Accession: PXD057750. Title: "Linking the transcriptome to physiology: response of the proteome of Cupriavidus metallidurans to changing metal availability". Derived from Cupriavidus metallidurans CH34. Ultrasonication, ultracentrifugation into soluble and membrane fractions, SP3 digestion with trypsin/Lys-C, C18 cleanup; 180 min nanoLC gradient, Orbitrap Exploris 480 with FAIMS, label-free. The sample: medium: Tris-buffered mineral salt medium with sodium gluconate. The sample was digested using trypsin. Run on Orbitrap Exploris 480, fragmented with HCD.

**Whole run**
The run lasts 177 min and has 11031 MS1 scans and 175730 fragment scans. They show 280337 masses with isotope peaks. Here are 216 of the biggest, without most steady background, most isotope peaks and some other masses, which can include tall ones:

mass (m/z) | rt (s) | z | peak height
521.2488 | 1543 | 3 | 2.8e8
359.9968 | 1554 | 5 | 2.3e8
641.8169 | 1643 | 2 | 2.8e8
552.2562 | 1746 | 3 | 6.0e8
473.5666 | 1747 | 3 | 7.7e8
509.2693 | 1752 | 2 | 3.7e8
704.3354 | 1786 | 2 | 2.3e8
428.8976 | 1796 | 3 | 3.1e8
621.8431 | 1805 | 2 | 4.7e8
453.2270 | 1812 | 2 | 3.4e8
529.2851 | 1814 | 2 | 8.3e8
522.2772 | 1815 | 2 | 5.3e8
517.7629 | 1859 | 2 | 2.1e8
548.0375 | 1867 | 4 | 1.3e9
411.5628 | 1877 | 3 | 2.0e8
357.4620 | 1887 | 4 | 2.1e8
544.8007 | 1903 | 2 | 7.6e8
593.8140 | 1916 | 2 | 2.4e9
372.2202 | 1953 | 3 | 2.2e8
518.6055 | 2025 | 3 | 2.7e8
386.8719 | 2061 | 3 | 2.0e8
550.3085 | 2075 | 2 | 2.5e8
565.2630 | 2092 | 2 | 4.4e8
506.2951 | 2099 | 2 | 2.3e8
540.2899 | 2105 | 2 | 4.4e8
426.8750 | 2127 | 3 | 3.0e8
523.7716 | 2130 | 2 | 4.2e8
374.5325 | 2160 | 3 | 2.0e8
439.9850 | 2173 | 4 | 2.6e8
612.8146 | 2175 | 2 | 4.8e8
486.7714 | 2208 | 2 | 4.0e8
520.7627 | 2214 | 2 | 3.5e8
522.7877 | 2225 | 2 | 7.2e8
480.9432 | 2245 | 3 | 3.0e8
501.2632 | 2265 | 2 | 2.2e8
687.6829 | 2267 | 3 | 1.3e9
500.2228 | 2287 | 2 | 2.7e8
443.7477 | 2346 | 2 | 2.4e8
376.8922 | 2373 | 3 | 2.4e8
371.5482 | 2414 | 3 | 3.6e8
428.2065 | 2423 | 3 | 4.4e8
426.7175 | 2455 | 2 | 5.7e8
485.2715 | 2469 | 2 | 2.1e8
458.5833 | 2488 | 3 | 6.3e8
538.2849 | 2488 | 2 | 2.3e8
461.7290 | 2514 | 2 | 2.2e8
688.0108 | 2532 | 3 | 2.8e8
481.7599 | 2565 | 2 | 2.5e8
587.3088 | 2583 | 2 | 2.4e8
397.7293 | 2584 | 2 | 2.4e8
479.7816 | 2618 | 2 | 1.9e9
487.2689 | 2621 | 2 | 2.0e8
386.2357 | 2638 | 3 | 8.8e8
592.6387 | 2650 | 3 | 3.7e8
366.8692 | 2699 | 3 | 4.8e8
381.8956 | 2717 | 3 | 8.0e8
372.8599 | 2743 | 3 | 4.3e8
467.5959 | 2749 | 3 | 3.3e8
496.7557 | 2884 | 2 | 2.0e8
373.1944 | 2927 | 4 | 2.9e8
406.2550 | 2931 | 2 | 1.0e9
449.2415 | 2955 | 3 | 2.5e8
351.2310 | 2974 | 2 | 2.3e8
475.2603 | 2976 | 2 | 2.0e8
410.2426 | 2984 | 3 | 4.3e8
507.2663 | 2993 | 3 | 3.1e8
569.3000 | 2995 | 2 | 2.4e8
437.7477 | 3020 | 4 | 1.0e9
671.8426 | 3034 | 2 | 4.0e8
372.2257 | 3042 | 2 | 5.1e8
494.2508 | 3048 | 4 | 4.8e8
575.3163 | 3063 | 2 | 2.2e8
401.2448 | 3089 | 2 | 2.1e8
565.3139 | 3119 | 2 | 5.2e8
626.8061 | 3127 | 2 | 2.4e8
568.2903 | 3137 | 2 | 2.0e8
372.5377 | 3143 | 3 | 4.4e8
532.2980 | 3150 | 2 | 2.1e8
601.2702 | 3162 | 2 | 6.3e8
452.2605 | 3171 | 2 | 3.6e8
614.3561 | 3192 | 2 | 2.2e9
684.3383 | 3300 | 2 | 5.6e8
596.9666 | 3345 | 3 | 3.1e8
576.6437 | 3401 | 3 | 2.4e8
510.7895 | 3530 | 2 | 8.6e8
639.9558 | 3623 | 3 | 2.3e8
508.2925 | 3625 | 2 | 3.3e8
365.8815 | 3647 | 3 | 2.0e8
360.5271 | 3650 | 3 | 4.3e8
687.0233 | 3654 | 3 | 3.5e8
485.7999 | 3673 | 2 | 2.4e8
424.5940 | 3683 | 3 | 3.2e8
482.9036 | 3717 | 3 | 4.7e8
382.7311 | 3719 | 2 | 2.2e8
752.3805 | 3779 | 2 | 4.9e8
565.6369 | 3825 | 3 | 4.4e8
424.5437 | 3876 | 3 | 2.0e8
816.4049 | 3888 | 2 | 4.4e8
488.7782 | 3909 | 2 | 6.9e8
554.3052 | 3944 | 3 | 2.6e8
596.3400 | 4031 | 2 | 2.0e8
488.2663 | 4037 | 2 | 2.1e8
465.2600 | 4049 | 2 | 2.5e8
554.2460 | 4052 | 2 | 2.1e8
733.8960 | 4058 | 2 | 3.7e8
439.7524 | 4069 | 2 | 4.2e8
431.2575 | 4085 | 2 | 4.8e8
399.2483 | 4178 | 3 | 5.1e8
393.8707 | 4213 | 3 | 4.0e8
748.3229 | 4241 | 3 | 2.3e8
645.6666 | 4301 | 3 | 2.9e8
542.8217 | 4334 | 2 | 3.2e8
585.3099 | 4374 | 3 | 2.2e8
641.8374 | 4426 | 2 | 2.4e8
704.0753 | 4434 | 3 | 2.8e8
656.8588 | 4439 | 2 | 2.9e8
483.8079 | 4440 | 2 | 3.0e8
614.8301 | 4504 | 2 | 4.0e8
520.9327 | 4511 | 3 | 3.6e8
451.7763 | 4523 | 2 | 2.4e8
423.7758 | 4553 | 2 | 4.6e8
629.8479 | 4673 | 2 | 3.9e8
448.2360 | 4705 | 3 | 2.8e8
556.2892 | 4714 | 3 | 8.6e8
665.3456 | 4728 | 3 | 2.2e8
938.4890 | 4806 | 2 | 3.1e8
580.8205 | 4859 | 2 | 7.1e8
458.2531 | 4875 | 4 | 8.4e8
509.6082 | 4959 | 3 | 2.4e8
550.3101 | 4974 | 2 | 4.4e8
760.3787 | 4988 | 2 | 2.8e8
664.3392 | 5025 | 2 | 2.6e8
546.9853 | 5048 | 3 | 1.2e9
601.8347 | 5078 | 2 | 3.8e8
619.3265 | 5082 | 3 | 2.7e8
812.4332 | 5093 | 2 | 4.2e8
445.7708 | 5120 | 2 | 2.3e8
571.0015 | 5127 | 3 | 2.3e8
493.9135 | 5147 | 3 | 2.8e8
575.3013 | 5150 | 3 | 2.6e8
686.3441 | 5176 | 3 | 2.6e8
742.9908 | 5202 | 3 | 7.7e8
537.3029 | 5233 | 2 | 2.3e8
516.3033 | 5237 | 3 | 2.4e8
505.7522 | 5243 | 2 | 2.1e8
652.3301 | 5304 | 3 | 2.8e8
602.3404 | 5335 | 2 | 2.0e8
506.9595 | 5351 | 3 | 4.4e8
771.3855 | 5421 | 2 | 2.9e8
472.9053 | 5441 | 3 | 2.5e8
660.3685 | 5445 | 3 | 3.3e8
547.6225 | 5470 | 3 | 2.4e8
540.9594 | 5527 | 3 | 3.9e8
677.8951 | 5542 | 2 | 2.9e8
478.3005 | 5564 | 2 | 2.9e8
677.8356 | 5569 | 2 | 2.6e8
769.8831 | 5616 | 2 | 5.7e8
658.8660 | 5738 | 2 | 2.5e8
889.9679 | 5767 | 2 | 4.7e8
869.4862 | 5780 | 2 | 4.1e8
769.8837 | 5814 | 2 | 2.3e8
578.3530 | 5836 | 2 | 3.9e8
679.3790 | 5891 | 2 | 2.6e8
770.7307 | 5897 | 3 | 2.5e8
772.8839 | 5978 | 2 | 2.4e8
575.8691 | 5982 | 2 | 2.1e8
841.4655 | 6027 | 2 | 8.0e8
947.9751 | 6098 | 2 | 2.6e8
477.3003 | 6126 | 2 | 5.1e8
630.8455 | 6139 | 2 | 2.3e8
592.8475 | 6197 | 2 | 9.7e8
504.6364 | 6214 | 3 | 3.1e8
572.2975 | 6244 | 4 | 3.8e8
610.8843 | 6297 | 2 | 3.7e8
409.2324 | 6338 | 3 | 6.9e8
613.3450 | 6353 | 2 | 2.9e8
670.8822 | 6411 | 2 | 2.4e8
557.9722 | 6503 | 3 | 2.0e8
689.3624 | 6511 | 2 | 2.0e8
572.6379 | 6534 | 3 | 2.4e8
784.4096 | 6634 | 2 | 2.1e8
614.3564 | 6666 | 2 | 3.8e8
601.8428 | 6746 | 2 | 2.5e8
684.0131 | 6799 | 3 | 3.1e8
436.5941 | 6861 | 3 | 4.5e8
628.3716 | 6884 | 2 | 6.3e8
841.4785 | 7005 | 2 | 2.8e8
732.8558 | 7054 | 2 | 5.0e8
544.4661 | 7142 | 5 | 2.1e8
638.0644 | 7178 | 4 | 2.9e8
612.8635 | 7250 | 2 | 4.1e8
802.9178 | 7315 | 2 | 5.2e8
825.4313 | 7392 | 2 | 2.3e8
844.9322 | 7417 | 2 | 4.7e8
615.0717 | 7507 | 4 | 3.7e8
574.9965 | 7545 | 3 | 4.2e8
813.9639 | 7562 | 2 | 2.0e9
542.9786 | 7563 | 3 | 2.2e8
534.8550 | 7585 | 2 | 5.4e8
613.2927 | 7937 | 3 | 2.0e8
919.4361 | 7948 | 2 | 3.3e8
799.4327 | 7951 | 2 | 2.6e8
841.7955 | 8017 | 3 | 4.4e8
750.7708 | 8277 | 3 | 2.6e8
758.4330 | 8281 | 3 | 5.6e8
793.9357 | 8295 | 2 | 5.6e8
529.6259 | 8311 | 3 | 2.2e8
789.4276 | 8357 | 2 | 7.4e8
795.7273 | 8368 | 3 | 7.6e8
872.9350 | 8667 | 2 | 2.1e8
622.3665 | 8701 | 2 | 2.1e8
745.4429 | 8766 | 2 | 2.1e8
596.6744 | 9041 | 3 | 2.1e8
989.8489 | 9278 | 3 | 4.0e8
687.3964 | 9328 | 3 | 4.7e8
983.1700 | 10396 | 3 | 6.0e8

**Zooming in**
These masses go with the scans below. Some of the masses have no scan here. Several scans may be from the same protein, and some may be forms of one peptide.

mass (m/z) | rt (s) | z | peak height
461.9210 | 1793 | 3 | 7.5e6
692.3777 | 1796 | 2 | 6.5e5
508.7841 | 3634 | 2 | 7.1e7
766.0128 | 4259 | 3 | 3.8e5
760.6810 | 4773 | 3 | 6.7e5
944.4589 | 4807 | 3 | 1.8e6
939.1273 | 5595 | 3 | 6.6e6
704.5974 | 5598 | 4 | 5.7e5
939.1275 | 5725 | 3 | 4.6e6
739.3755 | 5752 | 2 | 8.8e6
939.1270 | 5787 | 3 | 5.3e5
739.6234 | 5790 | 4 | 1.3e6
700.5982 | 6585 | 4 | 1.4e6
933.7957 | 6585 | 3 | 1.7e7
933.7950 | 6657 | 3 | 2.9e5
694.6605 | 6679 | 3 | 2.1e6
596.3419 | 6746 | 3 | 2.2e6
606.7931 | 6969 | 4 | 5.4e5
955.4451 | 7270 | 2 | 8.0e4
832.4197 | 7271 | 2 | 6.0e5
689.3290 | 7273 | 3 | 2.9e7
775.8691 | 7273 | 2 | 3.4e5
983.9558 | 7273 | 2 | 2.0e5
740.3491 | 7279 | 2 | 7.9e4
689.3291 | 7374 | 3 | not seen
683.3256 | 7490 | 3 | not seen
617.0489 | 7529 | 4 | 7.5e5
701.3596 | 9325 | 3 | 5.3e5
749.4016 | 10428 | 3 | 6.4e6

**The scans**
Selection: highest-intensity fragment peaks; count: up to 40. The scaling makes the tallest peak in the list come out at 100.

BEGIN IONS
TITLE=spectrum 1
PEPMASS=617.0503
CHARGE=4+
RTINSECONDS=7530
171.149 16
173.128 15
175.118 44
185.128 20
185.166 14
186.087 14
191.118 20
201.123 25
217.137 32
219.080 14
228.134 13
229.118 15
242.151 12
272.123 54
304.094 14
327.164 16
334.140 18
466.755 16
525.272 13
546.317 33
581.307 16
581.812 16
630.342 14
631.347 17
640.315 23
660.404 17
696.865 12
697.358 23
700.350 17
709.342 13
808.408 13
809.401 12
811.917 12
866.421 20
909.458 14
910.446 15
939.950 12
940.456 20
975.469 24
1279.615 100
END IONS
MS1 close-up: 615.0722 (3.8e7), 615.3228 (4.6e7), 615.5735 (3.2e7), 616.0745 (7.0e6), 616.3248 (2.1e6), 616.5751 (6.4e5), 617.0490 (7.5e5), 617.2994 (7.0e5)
Ions assigned: y1 175.12 | y3 546.32 | y5 808.41 | y6 909.46 | y9 1279.62 | y9 2+ 640.32 | y13 2+ 866.42 | y14 2+ 939.95 | y15 2+ 975.47 | b3 272.12 | int(IS-CO) 173.13 | int(IA) 185.13 | int(IS) 201.12 | int(DI) 229.12 | int(GDM) 304.09 | int(AFD) 334.14 | y14 2+ iso1 940.46
Candidate: VGDMIAFDISHPC[Carbamidomethyl]LTFDK[Carbamidomethyl]WR [0.40]; or none of these [0.60]

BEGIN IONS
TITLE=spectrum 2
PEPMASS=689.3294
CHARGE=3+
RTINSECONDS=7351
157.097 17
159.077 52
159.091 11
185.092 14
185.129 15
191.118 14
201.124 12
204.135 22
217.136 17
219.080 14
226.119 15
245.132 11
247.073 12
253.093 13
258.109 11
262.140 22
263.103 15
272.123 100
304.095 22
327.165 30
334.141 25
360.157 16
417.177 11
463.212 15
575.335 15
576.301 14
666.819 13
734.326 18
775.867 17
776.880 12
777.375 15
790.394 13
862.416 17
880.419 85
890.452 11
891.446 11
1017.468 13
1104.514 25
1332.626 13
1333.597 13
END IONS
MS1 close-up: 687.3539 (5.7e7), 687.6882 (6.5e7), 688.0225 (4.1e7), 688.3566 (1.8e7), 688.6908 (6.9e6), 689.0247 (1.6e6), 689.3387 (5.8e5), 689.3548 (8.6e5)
Ions assigned: y2 262.14 | y7 880.42 | y8 1017.47 | y9 1104.51 | y11 1332.63 | y11 2+ 666.82 | y13 2+ 775.87 | b2 157.10 | b3 272.12 | y7-H2O 862.42 | int(GDM) 304.10 | int(AFD) 334.14 | int(DMI) 360.16 | int(GDMI) 417.18
Candidate: VGDMIAFDISHPC[Carbamidomethyl]LTFDK [0.90]

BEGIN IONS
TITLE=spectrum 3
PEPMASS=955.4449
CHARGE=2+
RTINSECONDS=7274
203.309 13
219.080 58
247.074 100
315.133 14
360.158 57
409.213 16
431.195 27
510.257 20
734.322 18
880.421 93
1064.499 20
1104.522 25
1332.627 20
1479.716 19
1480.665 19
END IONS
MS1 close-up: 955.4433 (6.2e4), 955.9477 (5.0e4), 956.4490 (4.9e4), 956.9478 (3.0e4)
Relative to scan 2, this peptide measures about 156.09 Da lighter. Recurring here: scan 2's y7, y9 and y11.
Ions assigned: y3 409.21 | y4 510.26 | y7 880.42 | y9 1104.52 | y11 1332.63 | y12 1479.72 | b2 247.07 | b3 360.16 | b4 431.20 | a2 219.08 | int(PC[Carbamidomethyl]LTFD) 734.32
Candidate: DMIAFDISHPC[Carbamidomethyl]LTFDK [0.99]

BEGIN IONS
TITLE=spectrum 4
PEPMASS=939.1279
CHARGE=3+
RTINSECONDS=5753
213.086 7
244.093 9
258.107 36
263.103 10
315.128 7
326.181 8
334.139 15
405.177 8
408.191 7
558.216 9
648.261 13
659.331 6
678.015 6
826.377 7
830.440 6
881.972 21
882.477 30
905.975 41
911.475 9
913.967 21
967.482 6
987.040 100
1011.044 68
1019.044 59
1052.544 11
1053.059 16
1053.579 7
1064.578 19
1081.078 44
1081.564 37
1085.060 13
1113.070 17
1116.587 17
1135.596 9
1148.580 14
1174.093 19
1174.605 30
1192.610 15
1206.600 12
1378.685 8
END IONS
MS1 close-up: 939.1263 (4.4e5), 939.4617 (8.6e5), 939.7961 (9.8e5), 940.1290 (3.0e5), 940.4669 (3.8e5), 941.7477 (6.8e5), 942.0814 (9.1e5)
Ions assigned: y12 1064.58 | y18 2+ 905.98 | y20 2+ 1011.04 | y22 2+ 1113.07 | y23 2+ 1148.58 | b3 258.11 | b4 405.18 | b7 648.26 | y3-NH3 326.18 | y23-CH4SO 2+ 1116.59 | int(DAG) 244.09 | int(AFD) 334.14
Candidate: DAAFDAGM[Oxidation]PIPAQMYRPGAAGPVATPAR [0.60]; or DAAFDAGMPIPAQM[Oxidation]YRPGAAGPVATPAR [0.30]

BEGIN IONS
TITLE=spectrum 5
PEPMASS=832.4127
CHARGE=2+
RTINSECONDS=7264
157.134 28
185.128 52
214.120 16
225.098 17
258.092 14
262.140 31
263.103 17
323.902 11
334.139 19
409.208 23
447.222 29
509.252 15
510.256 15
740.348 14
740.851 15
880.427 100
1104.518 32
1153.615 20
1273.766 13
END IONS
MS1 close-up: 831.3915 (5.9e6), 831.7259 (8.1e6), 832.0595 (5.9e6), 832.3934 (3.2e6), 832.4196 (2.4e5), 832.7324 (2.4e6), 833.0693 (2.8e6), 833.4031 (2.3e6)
Compared with scan 3, the neutral mass is about 246.06 Da lighter. Recurring here: scan 3's y3, y4, y7 and y9. Shifted by that mass: scan 3's b4 to 185.13 (b2 here).
Ions assigned: y2 262.14 | y3 409.21 | y4 510.26 | y7 880.43 | y8 2+ 509.25 | y9 1104.52 | y12 2+ 740.35 | b2 185.13 | b4 447.22 | a2 157.13 | int(SH) 225.10 | int(PC[Carbamidomethyl]) 258.09 | int(FD) 263.10 | int(AFD) 334.14 | y12 2+ iso1 740.85
Candidate: IAFDISHPC[Carbamidomethyl]LTFDK [0.99]

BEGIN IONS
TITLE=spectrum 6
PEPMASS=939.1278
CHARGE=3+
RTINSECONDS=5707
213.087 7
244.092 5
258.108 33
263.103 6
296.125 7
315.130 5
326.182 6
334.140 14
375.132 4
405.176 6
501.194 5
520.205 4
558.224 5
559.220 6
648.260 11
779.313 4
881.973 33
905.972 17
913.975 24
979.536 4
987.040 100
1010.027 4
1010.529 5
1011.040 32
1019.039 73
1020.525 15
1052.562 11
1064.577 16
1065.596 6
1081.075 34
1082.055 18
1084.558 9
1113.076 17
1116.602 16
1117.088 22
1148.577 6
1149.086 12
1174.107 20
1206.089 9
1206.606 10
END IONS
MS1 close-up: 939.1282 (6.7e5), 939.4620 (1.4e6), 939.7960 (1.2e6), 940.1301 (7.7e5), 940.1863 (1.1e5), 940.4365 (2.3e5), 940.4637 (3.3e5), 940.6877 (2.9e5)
Ions assigned: y12 1064.58 | y18 2+ 913.98 | y20 2+ 1019.04 | y21 2+ 1084.56 | y22 2+ 1113.08 | y23 2+ 1148.58 | y24 2+ 1206.09 | b3 258.11 | b4 405.18 | b5 520.21 | b7 648.26 | b8 779.31 | y3-NH3 326.18 | y18-CH4SO 2+ 881.97 | y20-CH4SO 2+ 987.04 | y20-H2O 2+ 1010.03 | y20-NH3 2+ 1010.53 | y21-CH4SO 2+ 1052.56 | y22-CH4SO 2+ 1081.08 | y24-CH4SO 2+ 1174.11 | int(DAG) 244.09 | int(AFD) 334.14 | int(DAGM) 375.13 | y23 2+ iso1 1149.09
Candidate: DAAFDAGMPIPAQM[Oxidation]YRPGAAGPVATPAR [0.60]; or DAAFDAGM[Oxidation]PIPAQMYRPGAAGPVATPAR [0.25]

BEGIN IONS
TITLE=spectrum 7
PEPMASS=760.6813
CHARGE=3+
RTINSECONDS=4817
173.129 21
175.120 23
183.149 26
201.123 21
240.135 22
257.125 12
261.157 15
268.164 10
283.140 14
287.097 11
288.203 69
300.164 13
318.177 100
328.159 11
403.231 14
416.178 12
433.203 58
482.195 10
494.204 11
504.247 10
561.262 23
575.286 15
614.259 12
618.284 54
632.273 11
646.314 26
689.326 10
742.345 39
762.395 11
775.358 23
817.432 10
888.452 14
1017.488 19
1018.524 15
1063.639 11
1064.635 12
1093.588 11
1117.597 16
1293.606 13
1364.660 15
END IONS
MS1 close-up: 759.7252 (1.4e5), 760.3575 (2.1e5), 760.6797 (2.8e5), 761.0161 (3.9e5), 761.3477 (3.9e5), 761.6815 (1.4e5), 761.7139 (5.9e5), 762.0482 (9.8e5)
Ions assigned: y1 175.12 | y2 288.20 | y3 403.23 | y5 575.29 | y6 646.31 | y7 775.36 | y8 888.45 | y9 1017.49 | y12 1364.66 | b2 201.12 | b9 2+ 494.20 | b11 2+ 632.27 | b3-H2O 240.14 | a2 173.13
Candidate: VTGMM[Oxidation]DQHAYLEIEAGDDIR [0.60]; or VTGM[Oxidation]MDQHAYLEIEAGDDIR [0.35]

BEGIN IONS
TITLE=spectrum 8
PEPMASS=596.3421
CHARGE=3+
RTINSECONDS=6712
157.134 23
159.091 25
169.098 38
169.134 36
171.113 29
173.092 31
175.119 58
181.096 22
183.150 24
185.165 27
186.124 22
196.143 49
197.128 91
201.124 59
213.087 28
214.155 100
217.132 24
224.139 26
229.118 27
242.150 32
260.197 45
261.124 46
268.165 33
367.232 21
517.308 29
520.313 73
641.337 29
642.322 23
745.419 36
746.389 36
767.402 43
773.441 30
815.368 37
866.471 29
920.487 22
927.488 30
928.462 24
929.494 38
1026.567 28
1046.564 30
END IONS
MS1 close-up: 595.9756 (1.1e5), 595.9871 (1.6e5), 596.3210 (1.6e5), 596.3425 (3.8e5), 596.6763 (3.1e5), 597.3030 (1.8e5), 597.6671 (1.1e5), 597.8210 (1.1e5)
Ions assigned: no ion series assigned
Candidate: not identified

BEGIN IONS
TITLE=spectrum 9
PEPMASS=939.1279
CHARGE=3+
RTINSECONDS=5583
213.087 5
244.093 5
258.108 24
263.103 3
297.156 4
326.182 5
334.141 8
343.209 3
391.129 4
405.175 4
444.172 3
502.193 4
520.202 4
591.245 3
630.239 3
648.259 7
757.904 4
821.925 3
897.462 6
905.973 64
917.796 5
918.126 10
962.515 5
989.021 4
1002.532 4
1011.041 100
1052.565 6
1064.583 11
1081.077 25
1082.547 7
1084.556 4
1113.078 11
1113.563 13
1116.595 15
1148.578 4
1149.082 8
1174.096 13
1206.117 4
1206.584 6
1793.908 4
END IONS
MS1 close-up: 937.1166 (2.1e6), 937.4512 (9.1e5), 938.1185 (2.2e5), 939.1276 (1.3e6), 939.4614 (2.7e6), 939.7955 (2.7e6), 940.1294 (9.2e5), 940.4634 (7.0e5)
Ions assigned: y3 343.21 | y12 1064.58 | y15 2+ 757.90 | y16 2+ 821.93 | y18 2+ 905.97 | y19 2+ 962.52 | y20 2+ 1011.04 | y21 2+ 1084.56 | y22 2+ 1113.08 | y23 2+ 1148.58 | y24 2+ 1206.12 | b3 258.11 | b4 405.18 | b5 520.20 | b6 591.25 | b7 648.26 | y3-NH3 326.18 | y18-NH3 1793.91 | y18-NH3 2+ 897.46 | y20-NH3 2+ 1002.53 | y21-CH4SO 2+ 1052.57 | y22-CH4SO 2+ 1081.08 | y23-CH4SO 2+ 1116.60 | y24-CH4SO 2+ 1174.10 | b5-H2O 502.19 | p-CH4SO 3+ 917.80 | int(DAG) 244.09 | int(FD) 263.10 | int(PAQ) 297.16 | int(AFD) 334.14 | int(DAGM[Oxidation]) 391.13 | p-CH4SO 3+ iso1 918.13 | y23 2+ iso1 1149.08
Candidate: DAAFDAGM[Oxidation]PIPAQMYRPGAAGPVATPAR [0.90]

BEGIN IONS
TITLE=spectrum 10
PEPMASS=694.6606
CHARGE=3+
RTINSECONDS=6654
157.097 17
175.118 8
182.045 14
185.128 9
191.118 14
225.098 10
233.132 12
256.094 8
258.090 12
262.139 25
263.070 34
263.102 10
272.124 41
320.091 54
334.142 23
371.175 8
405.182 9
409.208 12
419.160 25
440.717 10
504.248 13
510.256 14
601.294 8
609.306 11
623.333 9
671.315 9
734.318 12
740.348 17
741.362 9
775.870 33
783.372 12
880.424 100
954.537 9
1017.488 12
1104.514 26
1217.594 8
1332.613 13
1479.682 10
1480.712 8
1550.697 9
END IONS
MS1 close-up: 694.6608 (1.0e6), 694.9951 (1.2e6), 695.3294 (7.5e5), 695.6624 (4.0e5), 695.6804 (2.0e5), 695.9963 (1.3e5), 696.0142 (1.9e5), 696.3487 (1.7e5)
Compared with scan 2, the neutral mass is about 15.99 Da heavier. Shared peaks include scan 2's b2, b3, y2, y7, y8, y9, y11 and y13 2+.
Ions assigned: y2 262.14 | y3 409.21 | y4 510.26 | y5 623.33 | y6 783.37 | y7 880.42 | y7 2+ 440.72 | y8 1017.49 | y9 1104.51 | y10 1217.59 | y10 2+ 609.31 | y11 1332.61 | y12 1479.68 | y12 2+ 740.35 | y13 2+ 775.87 | b2 157.10 | b3 272.12 | b4 419.16 | int(IA) 185.13 | int(SH) 225.10 | int(PC[Carbamidomethyl]) 258.09 | int(DM[Oxidation]) 263.07 | int(FD) 263.10 | int(GDM[Oxidation]) 320.09 | int(AFD) 334.14 | int(PC[Carbamidomethyl]L) 371.18 | int(PC[Carbamidomethyl]LTFD) 734.32
Candidate: VGDM[Oxidation]IAFDISHPC[Carbamidomethyl]LTFDK [0.99]

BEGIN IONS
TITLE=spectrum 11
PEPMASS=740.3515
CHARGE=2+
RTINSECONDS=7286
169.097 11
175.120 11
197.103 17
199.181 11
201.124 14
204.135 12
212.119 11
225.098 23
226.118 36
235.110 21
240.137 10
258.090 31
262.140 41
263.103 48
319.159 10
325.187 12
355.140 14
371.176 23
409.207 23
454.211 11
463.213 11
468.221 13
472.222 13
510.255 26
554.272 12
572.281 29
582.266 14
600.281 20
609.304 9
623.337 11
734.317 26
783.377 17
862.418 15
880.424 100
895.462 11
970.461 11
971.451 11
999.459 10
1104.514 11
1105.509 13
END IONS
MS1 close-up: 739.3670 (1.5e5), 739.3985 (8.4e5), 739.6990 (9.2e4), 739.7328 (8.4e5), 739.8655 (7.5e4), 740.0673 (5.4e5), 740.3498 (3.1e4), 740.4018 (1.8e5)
Against scan 5, this peptide measures about 184.12 Da lighter. The peaks in common include scan 5's y2, y3, y4, y7 and y9. Shifted by that mass: that scan's b4 to 263.10 (b2 here).
Ions assigned: y2 262.14 | y3 409.21 | y4 510.26 | y5 623.34 | y6 783.38 | y7 880.42 | y9 1104.51 | y10 2+ 609.30 | b2 263.10 | b4 463.21 | b5 600.28 | b8 970.46 | y7-H2O 862.42 | y8-H2O 999.46 | b5-H2O 582.27 | a2 235.11 | a5 572.28 | int(SH-CO) 197.10 | int(IS) 201.12 | int(SH) 225.10 | int(PC[Carbamidomethyl]) 258.09 | int(PC[Carbamidomethyl]L) 371.18 | int(PC[Carbamidomethyl]LT) 472.22 | int(PC[Carbamidomethyl]LTFD) 734.32 | y9 iso1 1105.51
Candidate: FDISHPC[Carbamidomethyl]LTFDK [0.99]

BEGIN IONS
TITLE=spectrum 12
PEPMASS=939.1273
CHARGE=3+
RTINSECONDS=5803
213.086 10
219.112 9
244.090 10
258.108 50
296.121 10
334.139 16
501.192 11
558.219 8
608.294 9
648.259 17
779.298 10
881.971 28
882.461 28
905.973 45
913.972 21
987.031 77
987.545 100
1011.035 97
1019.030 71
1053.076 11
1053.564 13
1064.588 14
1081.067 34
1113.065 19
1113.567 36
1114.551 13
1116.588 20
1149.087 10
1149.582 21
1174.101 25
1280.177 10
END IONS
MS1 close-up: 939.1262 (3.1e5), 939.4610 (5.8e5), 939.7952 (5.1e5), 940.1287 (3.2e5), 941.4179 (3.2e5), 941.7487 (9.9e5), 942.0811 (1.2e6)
Ions assigned: y12 1064.59 | y18 2+ 913.97 | y20 2+ 1019.03 | y22 2+ 1113.07 | b3 258.11 | b7 648.26 | b8 779.30 | y18-CH4SO 2+ 881.97 | y20-CH4SO 2+ 987.03 | y22-CH4SO 2+ 1081.07 | int(DAG) 244.09 | int(AFD) 334.14 | y22 2+ iso1 1113.57
Candidate: DAAFDAGMPIPAQM[Oxidation]YRPGAAGPVATPAR [0.35]; or DAAFDAGM[Oxidation]PIPAQMYRPGAAGPVATPAR [0.20]; or none of these [0.45]

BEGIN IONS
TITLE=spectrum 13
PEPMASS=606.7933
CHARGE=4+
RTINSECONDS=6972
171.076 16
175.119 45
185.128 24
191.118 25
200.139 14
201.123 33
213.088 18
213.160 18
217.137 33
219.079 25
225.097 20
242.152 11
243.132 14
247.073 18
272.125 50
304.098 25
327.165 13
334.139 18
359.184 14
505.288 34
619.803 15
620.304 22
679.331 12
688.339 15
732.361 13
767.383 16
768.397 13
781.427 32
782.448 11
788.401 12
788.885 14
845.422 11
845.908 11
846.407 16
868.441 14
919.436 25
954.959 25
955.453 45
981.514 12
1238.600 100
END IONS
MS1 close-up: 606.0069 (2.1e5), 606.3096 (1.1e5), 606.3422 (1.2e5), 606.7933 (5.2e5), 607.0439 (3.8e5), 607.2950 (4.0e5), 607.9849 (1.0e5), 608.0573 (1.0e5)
Compared with scan 2, the neutral mass is about 358.18 Da heavier. The peaks in common include scan 2's b3. Shifted by that mass, divided by the ion's charge: scan 2's y7 to 1238.60 (y9 here), y11 2+ to 845.91 (y13 2+ here), y13 2+ to 954.96 (y15 2+ here).
Ions assigned: y1 175.12 | y3 505.29 | y5 767.38 | y6 868.44 | y7 981.51 | y9 1238.60 | y9 2+ 619.80 | y10 2+ 688.34 | y12 2+ 788.40 | y13 2+ 845.91 | y14 2+ 919.44 | y15 2+ 954.96 | b3 272.13 | y2-H2O 359.18 | y10-H2O 2+ 679.33 | int(IA) 185.13 | int(IS) 201.12 | int(DM-CO) 219.08 | int(SH) 225.10 | int(DM) 247.07 | int(GDM) 304.10 | int(AFD) 334.14 | y9 2+ iso1 620.30 | y13 2+ iso1 846.41 | y15 2+ iso1 955.45
Candidate: VGDMIAFDISHPC[Carbamidomethyl]LTFDKW[Oxidation]R [0.70]; or none of these [0.30]

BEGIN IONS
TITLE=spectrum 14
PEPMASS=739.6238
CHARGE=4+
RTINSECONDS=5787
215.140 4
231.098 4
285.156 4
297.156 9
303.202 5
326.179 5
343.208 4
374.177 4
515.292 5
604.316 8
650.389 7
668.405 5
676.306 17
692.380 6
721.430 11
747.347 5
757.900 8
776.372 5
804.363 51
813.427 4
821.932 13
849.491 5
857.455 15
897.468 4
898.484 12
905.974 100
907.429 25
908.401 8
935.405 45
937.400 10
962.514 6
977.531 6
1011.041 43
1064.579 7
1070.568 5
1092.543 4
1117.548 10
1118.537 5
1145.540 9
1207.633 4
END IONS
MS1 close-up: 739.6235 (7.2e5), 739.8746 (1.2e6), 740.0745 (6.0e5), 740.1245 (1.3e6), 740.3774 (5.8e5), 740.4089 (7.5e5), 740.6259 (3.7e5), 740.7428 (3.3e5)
Against scan 9, this peptide measures about 140.10 Da heavier. Shared peaks include that scan's y3, y12, y15 2+, y16 2+, y18 2+, y19 2+ and y20 2+.
Ions assigned: y3 343.21 | y5 515.29 | y12 1064.58 | y14 2+ 692.38 | y15 2+ 757.90 | y16 2+ 821.93 | y17 2+ 857.46 | y18 2+ 905.97 | y18 3+ 604.32 | y19 2+ 962.51 | y20 2+ 1011.04 | b6 676.31 | b7 747.35 | b7 2+ 374.18 | b8 804.36 | b9 935.41 | b11 1145.54 | y3-NH3 326.18 | y18-NH3 2+ 897.47 | a8 776.37 | a11 1117.55 | int(PAQ) 297.16
Candidate: RDAAFDAGMPIPAQMYRPGAAGPVATPAR [0.90]
Probably mixed in: KLNAQLTELTEQQAAYIGVK, 3+, precursor 740.07. Ions: y3 303.20 | y6 650.39 | b6 668.41 | y7 721.43 | y11 1207.63

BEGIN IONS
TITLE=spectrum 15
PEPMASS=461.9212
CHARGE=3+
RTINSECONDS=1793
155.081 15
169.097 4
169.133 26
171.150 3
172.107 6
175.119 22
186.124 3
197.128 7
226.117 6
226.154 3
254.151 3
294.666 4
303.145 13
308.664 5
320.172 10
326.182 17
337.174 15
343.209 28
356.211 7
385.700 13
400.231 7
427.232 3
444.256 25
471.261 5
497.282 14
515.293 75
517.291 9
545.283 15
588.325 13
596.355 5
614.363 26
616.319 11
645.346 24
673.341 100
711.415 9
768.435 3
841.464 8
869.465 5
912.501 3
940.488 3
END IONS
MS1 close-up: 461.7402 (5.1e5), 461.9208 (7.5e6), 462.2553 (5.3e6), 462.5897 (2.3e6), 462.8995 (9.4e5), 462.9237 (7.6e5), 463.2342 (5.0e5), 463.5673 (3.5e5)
Ions assigned: y1 175.12 | y3 343.21 | y3 2+ 172.11 | y4 444.26 | y5 515.29 | y6 614.36 | y7 711.42 | y7 2+ 356.21 | y8 768.44 | b2 320.17 | b5 545.28 | b6 616.32 | b6 2+ 308.66 | b7 673.34 | b7 2+ 337.17 | b8 2+ 385.70 | b9 869.47 | y3-NH3 326.18 | y4-NH3 427.23 | y5-H2O 497.28 | y6-H2O 596.36 | b2-NH3 303.15 | a5 517.29 | a6 588.33 | a7 645.35 | a9 841.46 | int(PG) 155.08 | int(PA) 169.10 | int(PV-CO) 169.13 | int(PV) 197.13 | int(PGA) 226.12 | int(GPV) 254.15
Candidate: YRPGAAGPVATPAR [0.99]

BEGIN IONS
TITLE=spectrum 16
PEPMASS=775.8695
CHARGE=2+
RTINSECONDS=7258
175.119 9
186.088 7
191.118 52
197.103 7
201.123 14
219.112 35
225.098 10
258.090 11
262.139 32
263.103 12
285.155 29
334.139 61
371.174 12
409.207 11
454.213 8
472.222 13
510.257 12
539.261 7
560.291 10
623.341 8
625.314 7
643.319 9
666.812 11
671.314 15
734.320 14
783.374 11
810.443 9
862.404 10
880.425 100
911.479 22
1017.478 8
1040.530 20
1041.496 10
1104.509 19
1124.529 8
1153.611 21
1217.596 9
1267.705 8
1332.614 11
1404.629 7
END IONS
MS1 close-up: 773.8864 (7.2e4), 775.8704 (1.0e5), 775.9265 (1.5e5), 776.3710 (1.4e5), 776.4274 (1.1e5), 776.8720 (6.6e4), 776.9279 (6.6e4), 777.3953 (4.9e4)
Against scan 11, this peptide measures about 71.04 Da heavier. The peaks in common include scan 11's y2, y3, y4, y5, y6, y7 and y9. Shifted by that mass: that scan's b2 to 334.14 (b3 here), b5 to 671.31 (b6 here), b8 to 1041.50 (b9 here).
Ions assigned: y2 262.14 | y3 409.21 | y4 510.26 | y5 623.34 | y6 783.37 | y7 880.43 | y8 1017.48 | y9 1104.51 | y10 1217.60 | y11 1332.61 | y11 2+ 666.81 | b2 219.11 | b3 334.14 | b6 671.31 | b9 1041.50 | b12 1404.63 | y7-H2O 862.40 | b10-H2O 1124.53 | a2 191.12 | a6 643.32 | int(SH-CO) 197.10 | int(IS) 201.12 | int(SH) 225.10 | int(PC[Carbamidomethyl]) 258.09 | int(FD) 263.10 | int(PC[Carbamidomethyl]L) 371.17 | int(PC[Carbamidomethyl]LT) 472.22 | int(PC[Carbamidomethyl]LTFD) 734.32
Candidate: AFDISHPC[Carbamidomethyl]LTFDK [0.99]

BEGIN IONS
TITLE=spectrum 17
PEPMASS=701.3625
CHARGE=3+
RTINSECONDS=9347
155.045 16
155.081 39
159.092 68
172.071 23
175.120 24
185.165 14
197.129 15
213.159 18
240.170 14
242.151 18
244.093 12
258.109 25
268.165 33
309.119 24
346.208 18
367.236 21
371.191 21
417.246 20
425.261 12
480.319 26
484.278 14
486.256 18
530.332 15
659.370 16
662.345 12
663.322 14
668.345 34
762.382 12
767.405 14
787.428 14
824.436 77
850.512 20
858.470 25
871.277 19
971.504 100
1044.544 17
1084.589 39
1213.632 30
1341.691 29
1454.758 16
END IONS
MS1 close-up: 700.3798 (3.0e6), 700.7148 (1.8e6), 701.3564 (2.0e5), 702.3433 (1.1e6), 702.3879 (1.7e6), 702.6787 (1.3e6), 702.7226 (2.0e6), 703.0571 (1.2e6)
Ions assigned: no ion series assigned
Candidate: no confident match
Some peaks fit a peptide that may have been co-isolated: GSQFYLAMYWAQELAAQK, 3+, precursor 702.34. Ions: y3 346.21 | y4 417.25 | y5 530.33 | y6 659.37 | y7 787.43 | y8 858.47 | y9 1044.54

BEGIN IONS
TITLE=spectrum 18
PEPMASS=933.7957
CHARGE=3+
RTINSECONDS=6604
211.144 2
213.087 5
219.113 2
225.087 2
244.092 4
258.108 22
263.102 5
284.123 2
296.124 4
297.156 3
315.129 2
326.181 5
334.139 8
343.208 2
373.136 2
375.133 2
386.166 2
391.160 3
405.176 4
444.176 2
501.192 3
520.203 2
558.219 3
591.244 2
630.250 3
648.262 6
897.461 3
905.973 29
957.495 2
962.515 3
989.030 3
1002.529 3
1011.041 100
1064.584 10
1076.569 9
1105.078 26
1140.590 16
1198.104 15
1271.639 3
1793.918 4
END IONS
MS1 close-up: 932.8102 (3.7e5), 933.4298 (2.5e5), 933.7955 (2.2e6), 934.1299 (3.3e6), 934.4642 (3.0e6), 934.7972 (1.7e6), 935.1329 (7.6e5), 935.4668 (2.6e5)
Compared with scan 9, the neutral mass is about 16.00 Da lighter. The peaks in common include that scan's b5, b6, b7, y3, y12, y18 2+, y19 2+ and y20 2+. Shifted by that mass, divided by the ion's charge: scan 9's y21 2+ to 1076.57, y22 2+ to 1105.08, y23 2+ to 1140.59, y24 2+ to 1198.10.
Ions assigned: y3 343.21 | y12 1064.58 | y18 2+ 905.97 | y19 2+ 962.52 | y20 2+ 1011.04 | y21 2+ 1076.57 | y22 2+ 1105.08 | y23 2+ 1140.59 | y24 2+ 1198.10 | y25 2+ 1271.64 | b3 258.11 | b4 405.18 | b5 520.20 | b6 591.24 | b7 648.26 | y3-NH3 326.18 | y18-NH3 1793.92 | y18-NH3 2+ 897.46 | y20-NH3 2+ 1002.53 | b7-H2O 630.25 | int(PI) 211.14 | int(AF) 219.11 | int(DAG) 244.09 | int(FD) 263.10 | int(PAQ) 297.16 | int(AFD) 334.14 | int(DAGM) 375.13 | int(FDAG) 391.16
Candidate: DAAFDAGMPIPAQMYRPGAAGPVATPAR [0.90]

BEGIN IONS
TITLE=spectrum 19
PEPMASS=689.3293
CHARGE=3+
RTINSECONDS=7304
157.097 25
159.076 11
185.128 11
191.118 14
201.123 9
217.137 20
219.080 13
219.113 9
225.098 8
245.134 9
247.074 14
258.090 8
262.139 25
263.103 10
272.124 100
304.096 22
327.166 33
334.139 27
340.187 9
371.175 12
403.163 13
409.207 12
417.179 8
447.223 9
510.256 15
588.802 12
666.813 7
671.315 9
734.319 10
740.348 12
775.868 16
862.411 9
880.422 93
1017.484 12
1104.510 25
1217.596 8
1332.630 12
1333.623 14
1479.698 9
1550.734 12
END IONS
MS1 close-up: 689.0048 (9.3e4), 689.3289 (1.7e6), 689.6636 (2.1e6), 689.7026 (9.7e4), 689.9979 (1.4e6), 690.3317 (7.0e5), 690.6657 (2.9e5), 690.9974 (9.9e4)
Same precursor as scan 2. Shared peaks include scan 2's b3, y2, y7, y8, y9, y11, y11 2+ and y13 2+.
Ions assigned: y2 262.14 | y3 409.21 | y4 510.26 | y7 880.42 | y8 1017.48 | y9 1104.51 | y10 1217.60 | y11 1332.63 | y11 2+ 666.81 | y12 1479.70 | y12 2+ 740.35 | y13 1550.73 | y13 2+ 775.87 | b2 157.10 | b3 272.12 | b4 403.16 | y7-H2O 862.41 | int(IA) 185.13 | int(AF-CO) 191.12 | int(IS) 201.12 | int(MI-CO) 217.14 | int(DM-CO) 219.08 | int(AF) 219.11 | int(SH) 225.10 | int(MI) 245.13 | int(DM) 247.07 | int(PC[Carbamidomethyl]) 258.09 | int(FD) 263.10 | int(GDM) 304.10 | int(AFD) 334.14 | int(PC[Carbamidomethyl]L) 371.18 | int(GDMI) 417.18 | int(IAFD) 447.22 | int(PC[Carbamidomethyl]LTFD) 734.32 | y11 iso1 1333.62
Candidate: VGDMIAFDISHPC[Carbamidomethyl]LTFDK [0.99]

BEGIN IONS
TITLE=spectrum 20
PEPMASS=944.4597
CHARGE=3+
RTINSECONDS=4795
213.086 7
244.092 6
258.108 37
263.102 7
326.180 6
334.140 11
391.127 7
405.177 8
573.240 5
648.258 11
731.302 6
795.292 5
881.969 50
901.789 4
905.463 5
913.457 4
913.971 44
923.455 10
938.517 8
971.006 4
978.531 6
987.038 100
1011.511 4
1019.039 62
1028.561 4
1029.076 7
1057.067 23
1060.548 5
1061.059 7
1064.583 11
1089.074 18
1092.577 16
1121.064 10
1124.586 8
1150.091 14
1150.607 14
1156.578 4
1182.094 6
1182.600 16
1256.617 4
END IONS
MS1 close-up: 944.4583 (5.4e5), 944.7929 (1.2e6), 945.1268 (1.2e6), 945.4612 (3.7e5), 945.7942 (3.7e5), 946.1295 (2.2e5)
Relative to scan 9, the neutral mass is about 16.00 Da heavier. Shared peaks include that scan's b3, b4, b7 and y12. Shifted by that mass, divided by the ion's charge: that scan's y18 2+ to 913.97, y20 2+ to 1019.04, y21 2+ to 1092.58, y22 2+ to 1121.06, y23 2+ to 1156.58.
Ions assigned: y12 1064.58 | y18 2+ 913.97 | y20 2+ 1019.04 | y21 2+ 1092.58 | y22 2+ 1121.06 | y23 2+ 1156.58 | b3 258.11 | b4 405.18 | b7 648.26 | b8 795.29 | y3-NH3 326.18 | y18-CH4SO 2+ 881.97 | y18-NH3 2+ 905.46 | y20-CH4SO 2+ 987.04 | y21-CH4SO 2+ 1060.55 | y23-CH4SO 2+ 1124.59 | b6-H2O 573.24 | b8-CH4SO 731.30 | int(DAG) 244.09 | int(AFD) 334.14 | int(DAGM[Oxidation]) 391.13
Candidate: DAAFDAGM[Oxidation]PIPAQM[Oxidation]YRPGAAGPVATPAR [0.90]

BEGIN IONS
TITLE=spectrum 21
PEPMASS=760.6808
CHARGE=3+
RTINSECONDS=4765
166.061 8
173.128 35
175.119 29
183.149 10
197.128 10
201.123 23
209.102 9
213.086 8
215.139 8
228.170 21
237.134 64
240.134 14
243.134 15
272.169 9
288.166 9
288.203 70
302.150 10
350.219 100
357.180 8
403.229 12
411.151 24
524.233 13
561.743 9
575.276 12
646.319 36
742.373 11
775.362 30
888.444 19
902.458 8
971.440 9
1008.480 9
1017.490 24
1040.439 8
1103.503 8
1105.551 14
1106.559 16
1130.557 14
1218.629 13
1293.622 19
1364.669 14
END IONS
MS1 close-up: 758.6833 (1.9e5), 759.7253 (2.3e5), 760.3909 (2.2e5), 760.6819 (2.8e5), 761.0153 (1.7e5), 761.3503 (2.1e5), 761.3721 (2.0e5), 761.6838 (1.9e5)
Ions assigned: y1 175.12 | y2 288.20 | y3 403.23 | y5 575.28 | y6 646.32 | y7 775.36 | y8 888.44 | y9 1017.49 | y10 1130.56 | y11 1293.62 | y12 1364.67 | y18 2+ 1040.44 | b2 201.12 | y13-H2O 2+ 742.37 | b3-H2O 240.13 | a2 173.13 | int(HA) 209.10 | int(LE-CO) 215.14 | int(LE) 243.13
Candidate: VTGMM[Oxidation]DQHAYLEIEAGDDIR [0.60]; or VTGM[Oxidation]MDQHAYLEIEAGDDIR [0.40]

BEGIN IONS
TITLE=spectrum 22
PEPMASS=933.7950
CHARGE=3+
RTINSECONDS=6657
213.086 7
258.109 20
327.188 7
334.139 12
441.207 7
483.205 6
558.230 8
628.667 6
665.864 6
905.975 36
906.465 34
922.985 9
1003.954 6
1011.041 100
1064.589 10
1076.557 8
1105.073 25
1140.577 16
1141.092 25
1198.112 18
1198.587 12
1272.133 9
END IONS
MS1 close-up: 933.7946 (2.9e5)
The same precursor as scan 18. Recurring here: scan 18's b3, y12, y18 2+, y20 2+, y21 2+, y22 2+, y23 2+ and y24 2+.
Ions assigned: y12 1064.59 | y18 2+ 905.98 | y20 2+ 1011.04 | y21 2+ 1076.56 | y22 2+ 1105.07 | y23 2+ 1140.58 | y24 2+ 1198.11 | b3 258.11 | int(AFD) 334.14
Candidate: DAAFDAGMPIPAQMYRPGAAGPVATPAR [0.90]

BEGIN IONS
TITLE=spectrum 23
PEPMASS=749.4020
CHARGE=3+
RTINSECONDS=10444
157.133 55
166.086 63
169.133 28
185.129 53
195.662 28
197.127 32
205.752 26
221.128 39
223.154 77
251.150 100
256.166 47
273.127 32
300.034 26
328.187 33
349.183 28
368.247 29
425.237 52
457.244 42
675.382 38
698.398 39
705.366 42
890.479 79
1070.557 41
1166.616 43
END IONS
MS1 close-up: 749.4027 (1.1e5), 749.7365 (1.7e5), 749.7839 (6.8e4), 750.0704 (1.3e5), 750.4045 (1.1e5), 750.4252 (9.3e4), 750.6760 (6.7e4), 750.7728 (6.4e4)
Ions assigned: y1 166.09 | b2 251.15 | b6 675.38 | b8 890.48 | a2 223.15 | int(VLD) 328.19 | int(PVLD) 425.24
Candidate: HIPVLDSQFQVIDIVQTFF [0.60]; or none of these [0.40]

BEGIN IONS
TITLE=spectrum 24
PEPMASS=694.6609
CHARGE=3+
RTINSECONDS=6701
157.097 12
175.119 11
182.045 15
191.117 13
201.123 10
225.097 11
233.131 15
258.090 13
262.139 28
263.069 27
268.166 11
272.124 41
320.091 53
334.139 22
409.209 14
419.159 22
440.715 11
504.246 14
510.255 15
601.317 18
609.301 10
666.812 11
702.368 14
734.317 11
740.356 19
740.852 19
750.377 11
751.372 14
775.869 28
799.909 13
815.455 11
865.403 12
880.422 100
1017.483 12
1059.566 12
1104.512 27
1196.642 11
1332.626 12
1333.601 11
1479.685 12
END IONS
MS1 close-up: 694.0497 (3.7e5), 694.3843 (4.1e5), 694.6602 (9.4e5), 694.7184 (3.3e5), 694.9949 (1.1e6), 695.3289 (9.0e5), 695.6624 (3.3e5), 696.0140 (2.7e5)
The same precursor as scan 10. Shared peaks include scan 10's y7 2+, y8, y9, y10 2+, y11, y12, y12 2+ and y13 2+.
Ions assigned: y2 262.14 | y3 409.21 | y4 510.26 | y7 880.42 | y7 2+ 440.72 | y8 1017.48 | y9 1104.51 | y10 2+ 609.30 | y11 1332.63 | y11 2+ 666.81 | y12 1479.69 | y12 2+ 740.36 | y13 2+ 775.87 | b2 157.10 | b3 272.12 | b4 419.16 | int(IS) 201.12 | int(SH) 225.10 | int(PC[Carbamidomethyl]) 258.09 | int(DM[Oxidation]) 263.07 | int(GDM[Oxidation]) 320.09 | int(AFD) 334.14 | int(PC[Carbamidomethyl]LTFD) 734.32 | y12 2+ iso1 740.85
Candidate: VGDM[Oxidation]IAFDISHPC[Carbamidomethyl]LTFDK [0.99]

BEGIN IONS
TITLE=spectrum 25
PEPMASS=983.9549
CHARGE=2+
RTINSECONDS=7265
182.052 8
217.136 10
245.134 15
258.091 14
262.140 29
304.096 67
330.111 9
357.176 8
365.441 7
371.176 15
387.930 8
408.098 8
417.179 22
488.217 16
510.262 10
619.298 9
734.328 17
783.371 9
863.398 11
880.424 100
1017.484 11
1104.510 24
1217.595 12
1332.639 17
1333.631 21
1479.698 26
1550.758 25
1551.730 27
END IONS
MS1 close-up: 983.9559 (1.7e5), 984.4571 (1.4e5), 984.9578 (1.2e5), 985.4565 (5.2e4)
Against scan 3, this peptide measures about 57.02 Da heavier. Shared peaks include that scan's y4, y7, y9, y11 and y12. Moved by the same mass: that scan's b2 to 304.10 (b3 here), b3 to 417.18 (b4 here), b4 to 488.22 (b5 here).
Ions assigned: y2 262.14 | y4 510.26 | y6 783.37 | y7 880.42 | y8 1017.48 | y9 1104.51 | y10 1217.60 | y11 1332.64 | y12 1479.70 | b3 304.10 | b4 417.18 | b5 488.22 | b8 863.40 | int(MI-CO) 217.14 | int(MI) 245.13 | int(PC[Carbamidomethyl]) 258.09 | int(PC[Carbamidomethyl]L) 371.18 | y11 iso1 1333.63
Candidate: GDMIAFDISHPC[Carbamidomethyl]LTFDK [0.99]

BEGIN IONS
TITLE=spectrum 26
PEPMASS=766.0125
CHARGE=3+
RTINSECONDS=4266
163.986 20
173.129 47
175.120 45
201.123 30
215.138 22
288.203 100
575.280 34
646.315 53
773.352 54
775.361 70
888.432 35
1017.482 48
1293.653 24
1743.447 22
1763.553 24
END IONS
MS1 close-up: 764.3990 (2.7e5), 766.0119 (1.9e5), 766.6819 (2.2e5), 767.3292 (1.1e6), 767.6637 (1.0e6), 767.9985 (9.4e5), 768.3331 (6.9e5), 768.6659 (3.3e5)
Ions assigned: y1 175.12 | y2 288.20 | y5 575.28 | y6 646.32 | y7 775.36 | y8 888.43 | y9 1017.48 | y11 1293.65 | b2 201.12 | a2 173.13
Candidate: VTGM[Oxidation]M[Oxidation]DQHAYLEIEAGDDIR [0.90]

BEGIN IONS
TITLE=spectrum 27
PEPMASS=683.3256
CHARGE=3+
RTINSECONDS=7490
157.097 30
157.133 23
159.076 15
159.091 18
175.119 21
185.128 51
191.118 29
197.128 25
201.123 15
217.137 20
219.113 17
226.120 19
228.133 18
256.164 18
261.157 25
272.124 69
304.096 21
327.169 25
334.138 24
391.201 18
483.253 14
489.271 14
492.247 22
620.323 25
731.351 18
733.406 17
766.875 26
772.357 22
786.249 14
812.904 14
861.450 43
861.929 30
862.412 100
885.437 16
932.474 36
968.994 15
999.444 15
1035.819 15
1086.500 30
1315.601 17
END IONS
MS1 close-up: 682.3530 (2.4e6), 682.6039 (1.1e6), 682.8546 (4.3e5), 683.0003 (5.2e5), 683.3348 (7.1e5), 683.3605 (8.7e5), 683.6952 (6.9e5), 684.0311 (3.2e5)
Ions assigned: y3 391.20 | y4 492.25 | y7 862.41 | y9 1086.50 | y12 2+ 731.35 | y13 2+ 766.88 | b2 157.10 | b3 272.12 | y2-H2O 226.12 | int(GDM) 304.10 | int(AFD) 334.14
Candidate: VGDMIAFDISHPC[Carbamidomethyl]LTFD[Dehydrated]K [0.35]; or none of these [0.65]

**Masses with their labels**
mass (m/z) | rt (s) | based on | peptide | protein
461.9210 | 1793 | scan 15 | YRPGAAGPVATPAR | Enzyme (Q1LDZ4)
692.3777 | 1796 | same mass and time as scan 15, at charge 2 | YRPGAAGPVATPAR | Enzyme (Q1LDZ4)
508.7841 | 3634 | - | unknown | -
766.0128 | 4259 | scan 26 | VTGM[Oxidation]M[Oxidation]DQHAYLEIEAGDDIR | Enzyme (Q1LDZ4)
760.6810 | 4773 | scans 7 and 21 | VTGMM[Oxidation]DQHAYLEIEAGDDIR (site uncertain) | Enzyme (Q1LDZ4)
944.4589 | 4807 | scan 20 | DAAFDAGM[Oxidation]PIPAQM[Oxidation]YRPGAAGPVATPAR | Enzyme (Q1LDZ4)
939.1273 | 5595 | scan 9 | DAAFDAGM[Oxidation]PIPAQMYRPGAAGPVATPAR | Enzyme (Q1LDZ4)
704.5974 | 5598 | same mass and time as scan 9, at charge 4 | DAAFDAGM[Oxidation]PIPAQMYRPGAAGPVATPAR | Enzyme (Q1LDZ4)
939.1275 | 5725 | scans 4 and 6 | DAAFDAGMPIPAQM[Oxidation]YRPGAAGPVATPAR (site uncertain) | Enzyme (Q1LDZ4)
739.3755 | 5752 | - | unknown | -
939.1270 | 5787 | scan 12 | DAAFDAGMPIPAQM[Oxidation]YRPGAAGPVATPAR (only a guess) | Enzyme (Q1LDZ4), if the peptide is right
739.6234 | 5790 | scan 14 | RDAAFDAGMPIPAQMYRPGAAGPVATPAR | Enzyme (Q1LDZ4)
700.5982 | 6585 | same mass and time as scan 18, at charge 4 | DAAFDAGMPIPAQMYRPGAAGPVATPAR | Enzyme (Q1LDZ4)
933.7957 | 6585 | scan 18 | DAAFDAGMPIPAQMYRPGAAGPVATPAR | Enzyme (Q1LDZ4)
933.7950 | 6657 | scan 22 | DAAFDAGMPIPAQMYRPGAAGPVATPAR | Enzyme (Q1LDZ4)
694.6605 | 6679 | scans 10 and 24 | VGDM[Oxidation]IAFDISHPC[Carbamidomethyl]LTFDK | Enzyme (Q1LDZ4)
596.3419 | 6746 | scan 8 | unknown | -
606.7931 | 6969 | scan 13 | VGDMIAFDISHPC[Carbamidomethyl]LTFDKW[Oxidation]R (uncertain) | Enzyme (Q1LDZ4), if the peptide is right
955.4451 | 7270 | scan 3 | DMIAFDISHPC[Carbamidomethyl]LTFDK | Enzyme (Q1LDZ4)
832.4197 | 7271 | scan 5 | IAFDISHPC[Carbamidomethyl]LTFDK | Enzyme (Q1LDZ4)
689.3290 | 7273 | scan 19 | VGDMIAFDISHPC[Carbamidomethyl]LTFDK | Enzyme (Q1LDZ4)
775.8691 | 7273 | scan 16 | AFDISHPC[Carbamidomethyl]LTFDK | Enzyme (Q1LDZ4)
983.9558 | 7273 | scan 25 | GDMIAFDISHPC[Carbamidomethyl]LTFDK | Enzyme (Q1LDZ4)
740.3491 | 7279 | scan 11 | FDISHPC[Carbamidomethyl]LTFDK | Enzyme (Q1LDZ4)
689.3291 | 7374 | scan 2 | VGDMIAFDISHPC[Carbamidomethyl]LTFDK | Enzyme (Q1LDZ4)
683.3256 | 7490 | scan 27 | VGDMIAFDISHPC[Carbamidomethyl]LTFD[Dehydrated]K (only a guess) | Enzyme (Q1LDZ4), if the peptide is right
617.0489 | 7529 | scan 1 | VGDMIAFDISHPC[Carbamidomethyl]LTFDK[Carbamidomethyl]WR (only a guess) | Enzyme (Q1LDZ4), if the peptide is right
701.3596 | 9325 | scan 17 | unknown | -
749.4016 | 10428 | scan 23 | HIPVLDSQFQVIDIVQTFF (uncertain) | Enzyme (Q1LDZ4), if the peptide is right

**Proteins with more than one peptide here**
- Scans 2, 3, 4, 5, 6, 7, 9, 10, 11, 14, 15, 16, 18, 19, 20, 21, 22, 24, 25 and 26: 10 peptides of Enzyme (Rmet_4770, Q1LDZ4). These scans cover residues 334-362 and 365-402 of its 423 residues. Scans 1, 12, 13, 23 and 27 may belong here too.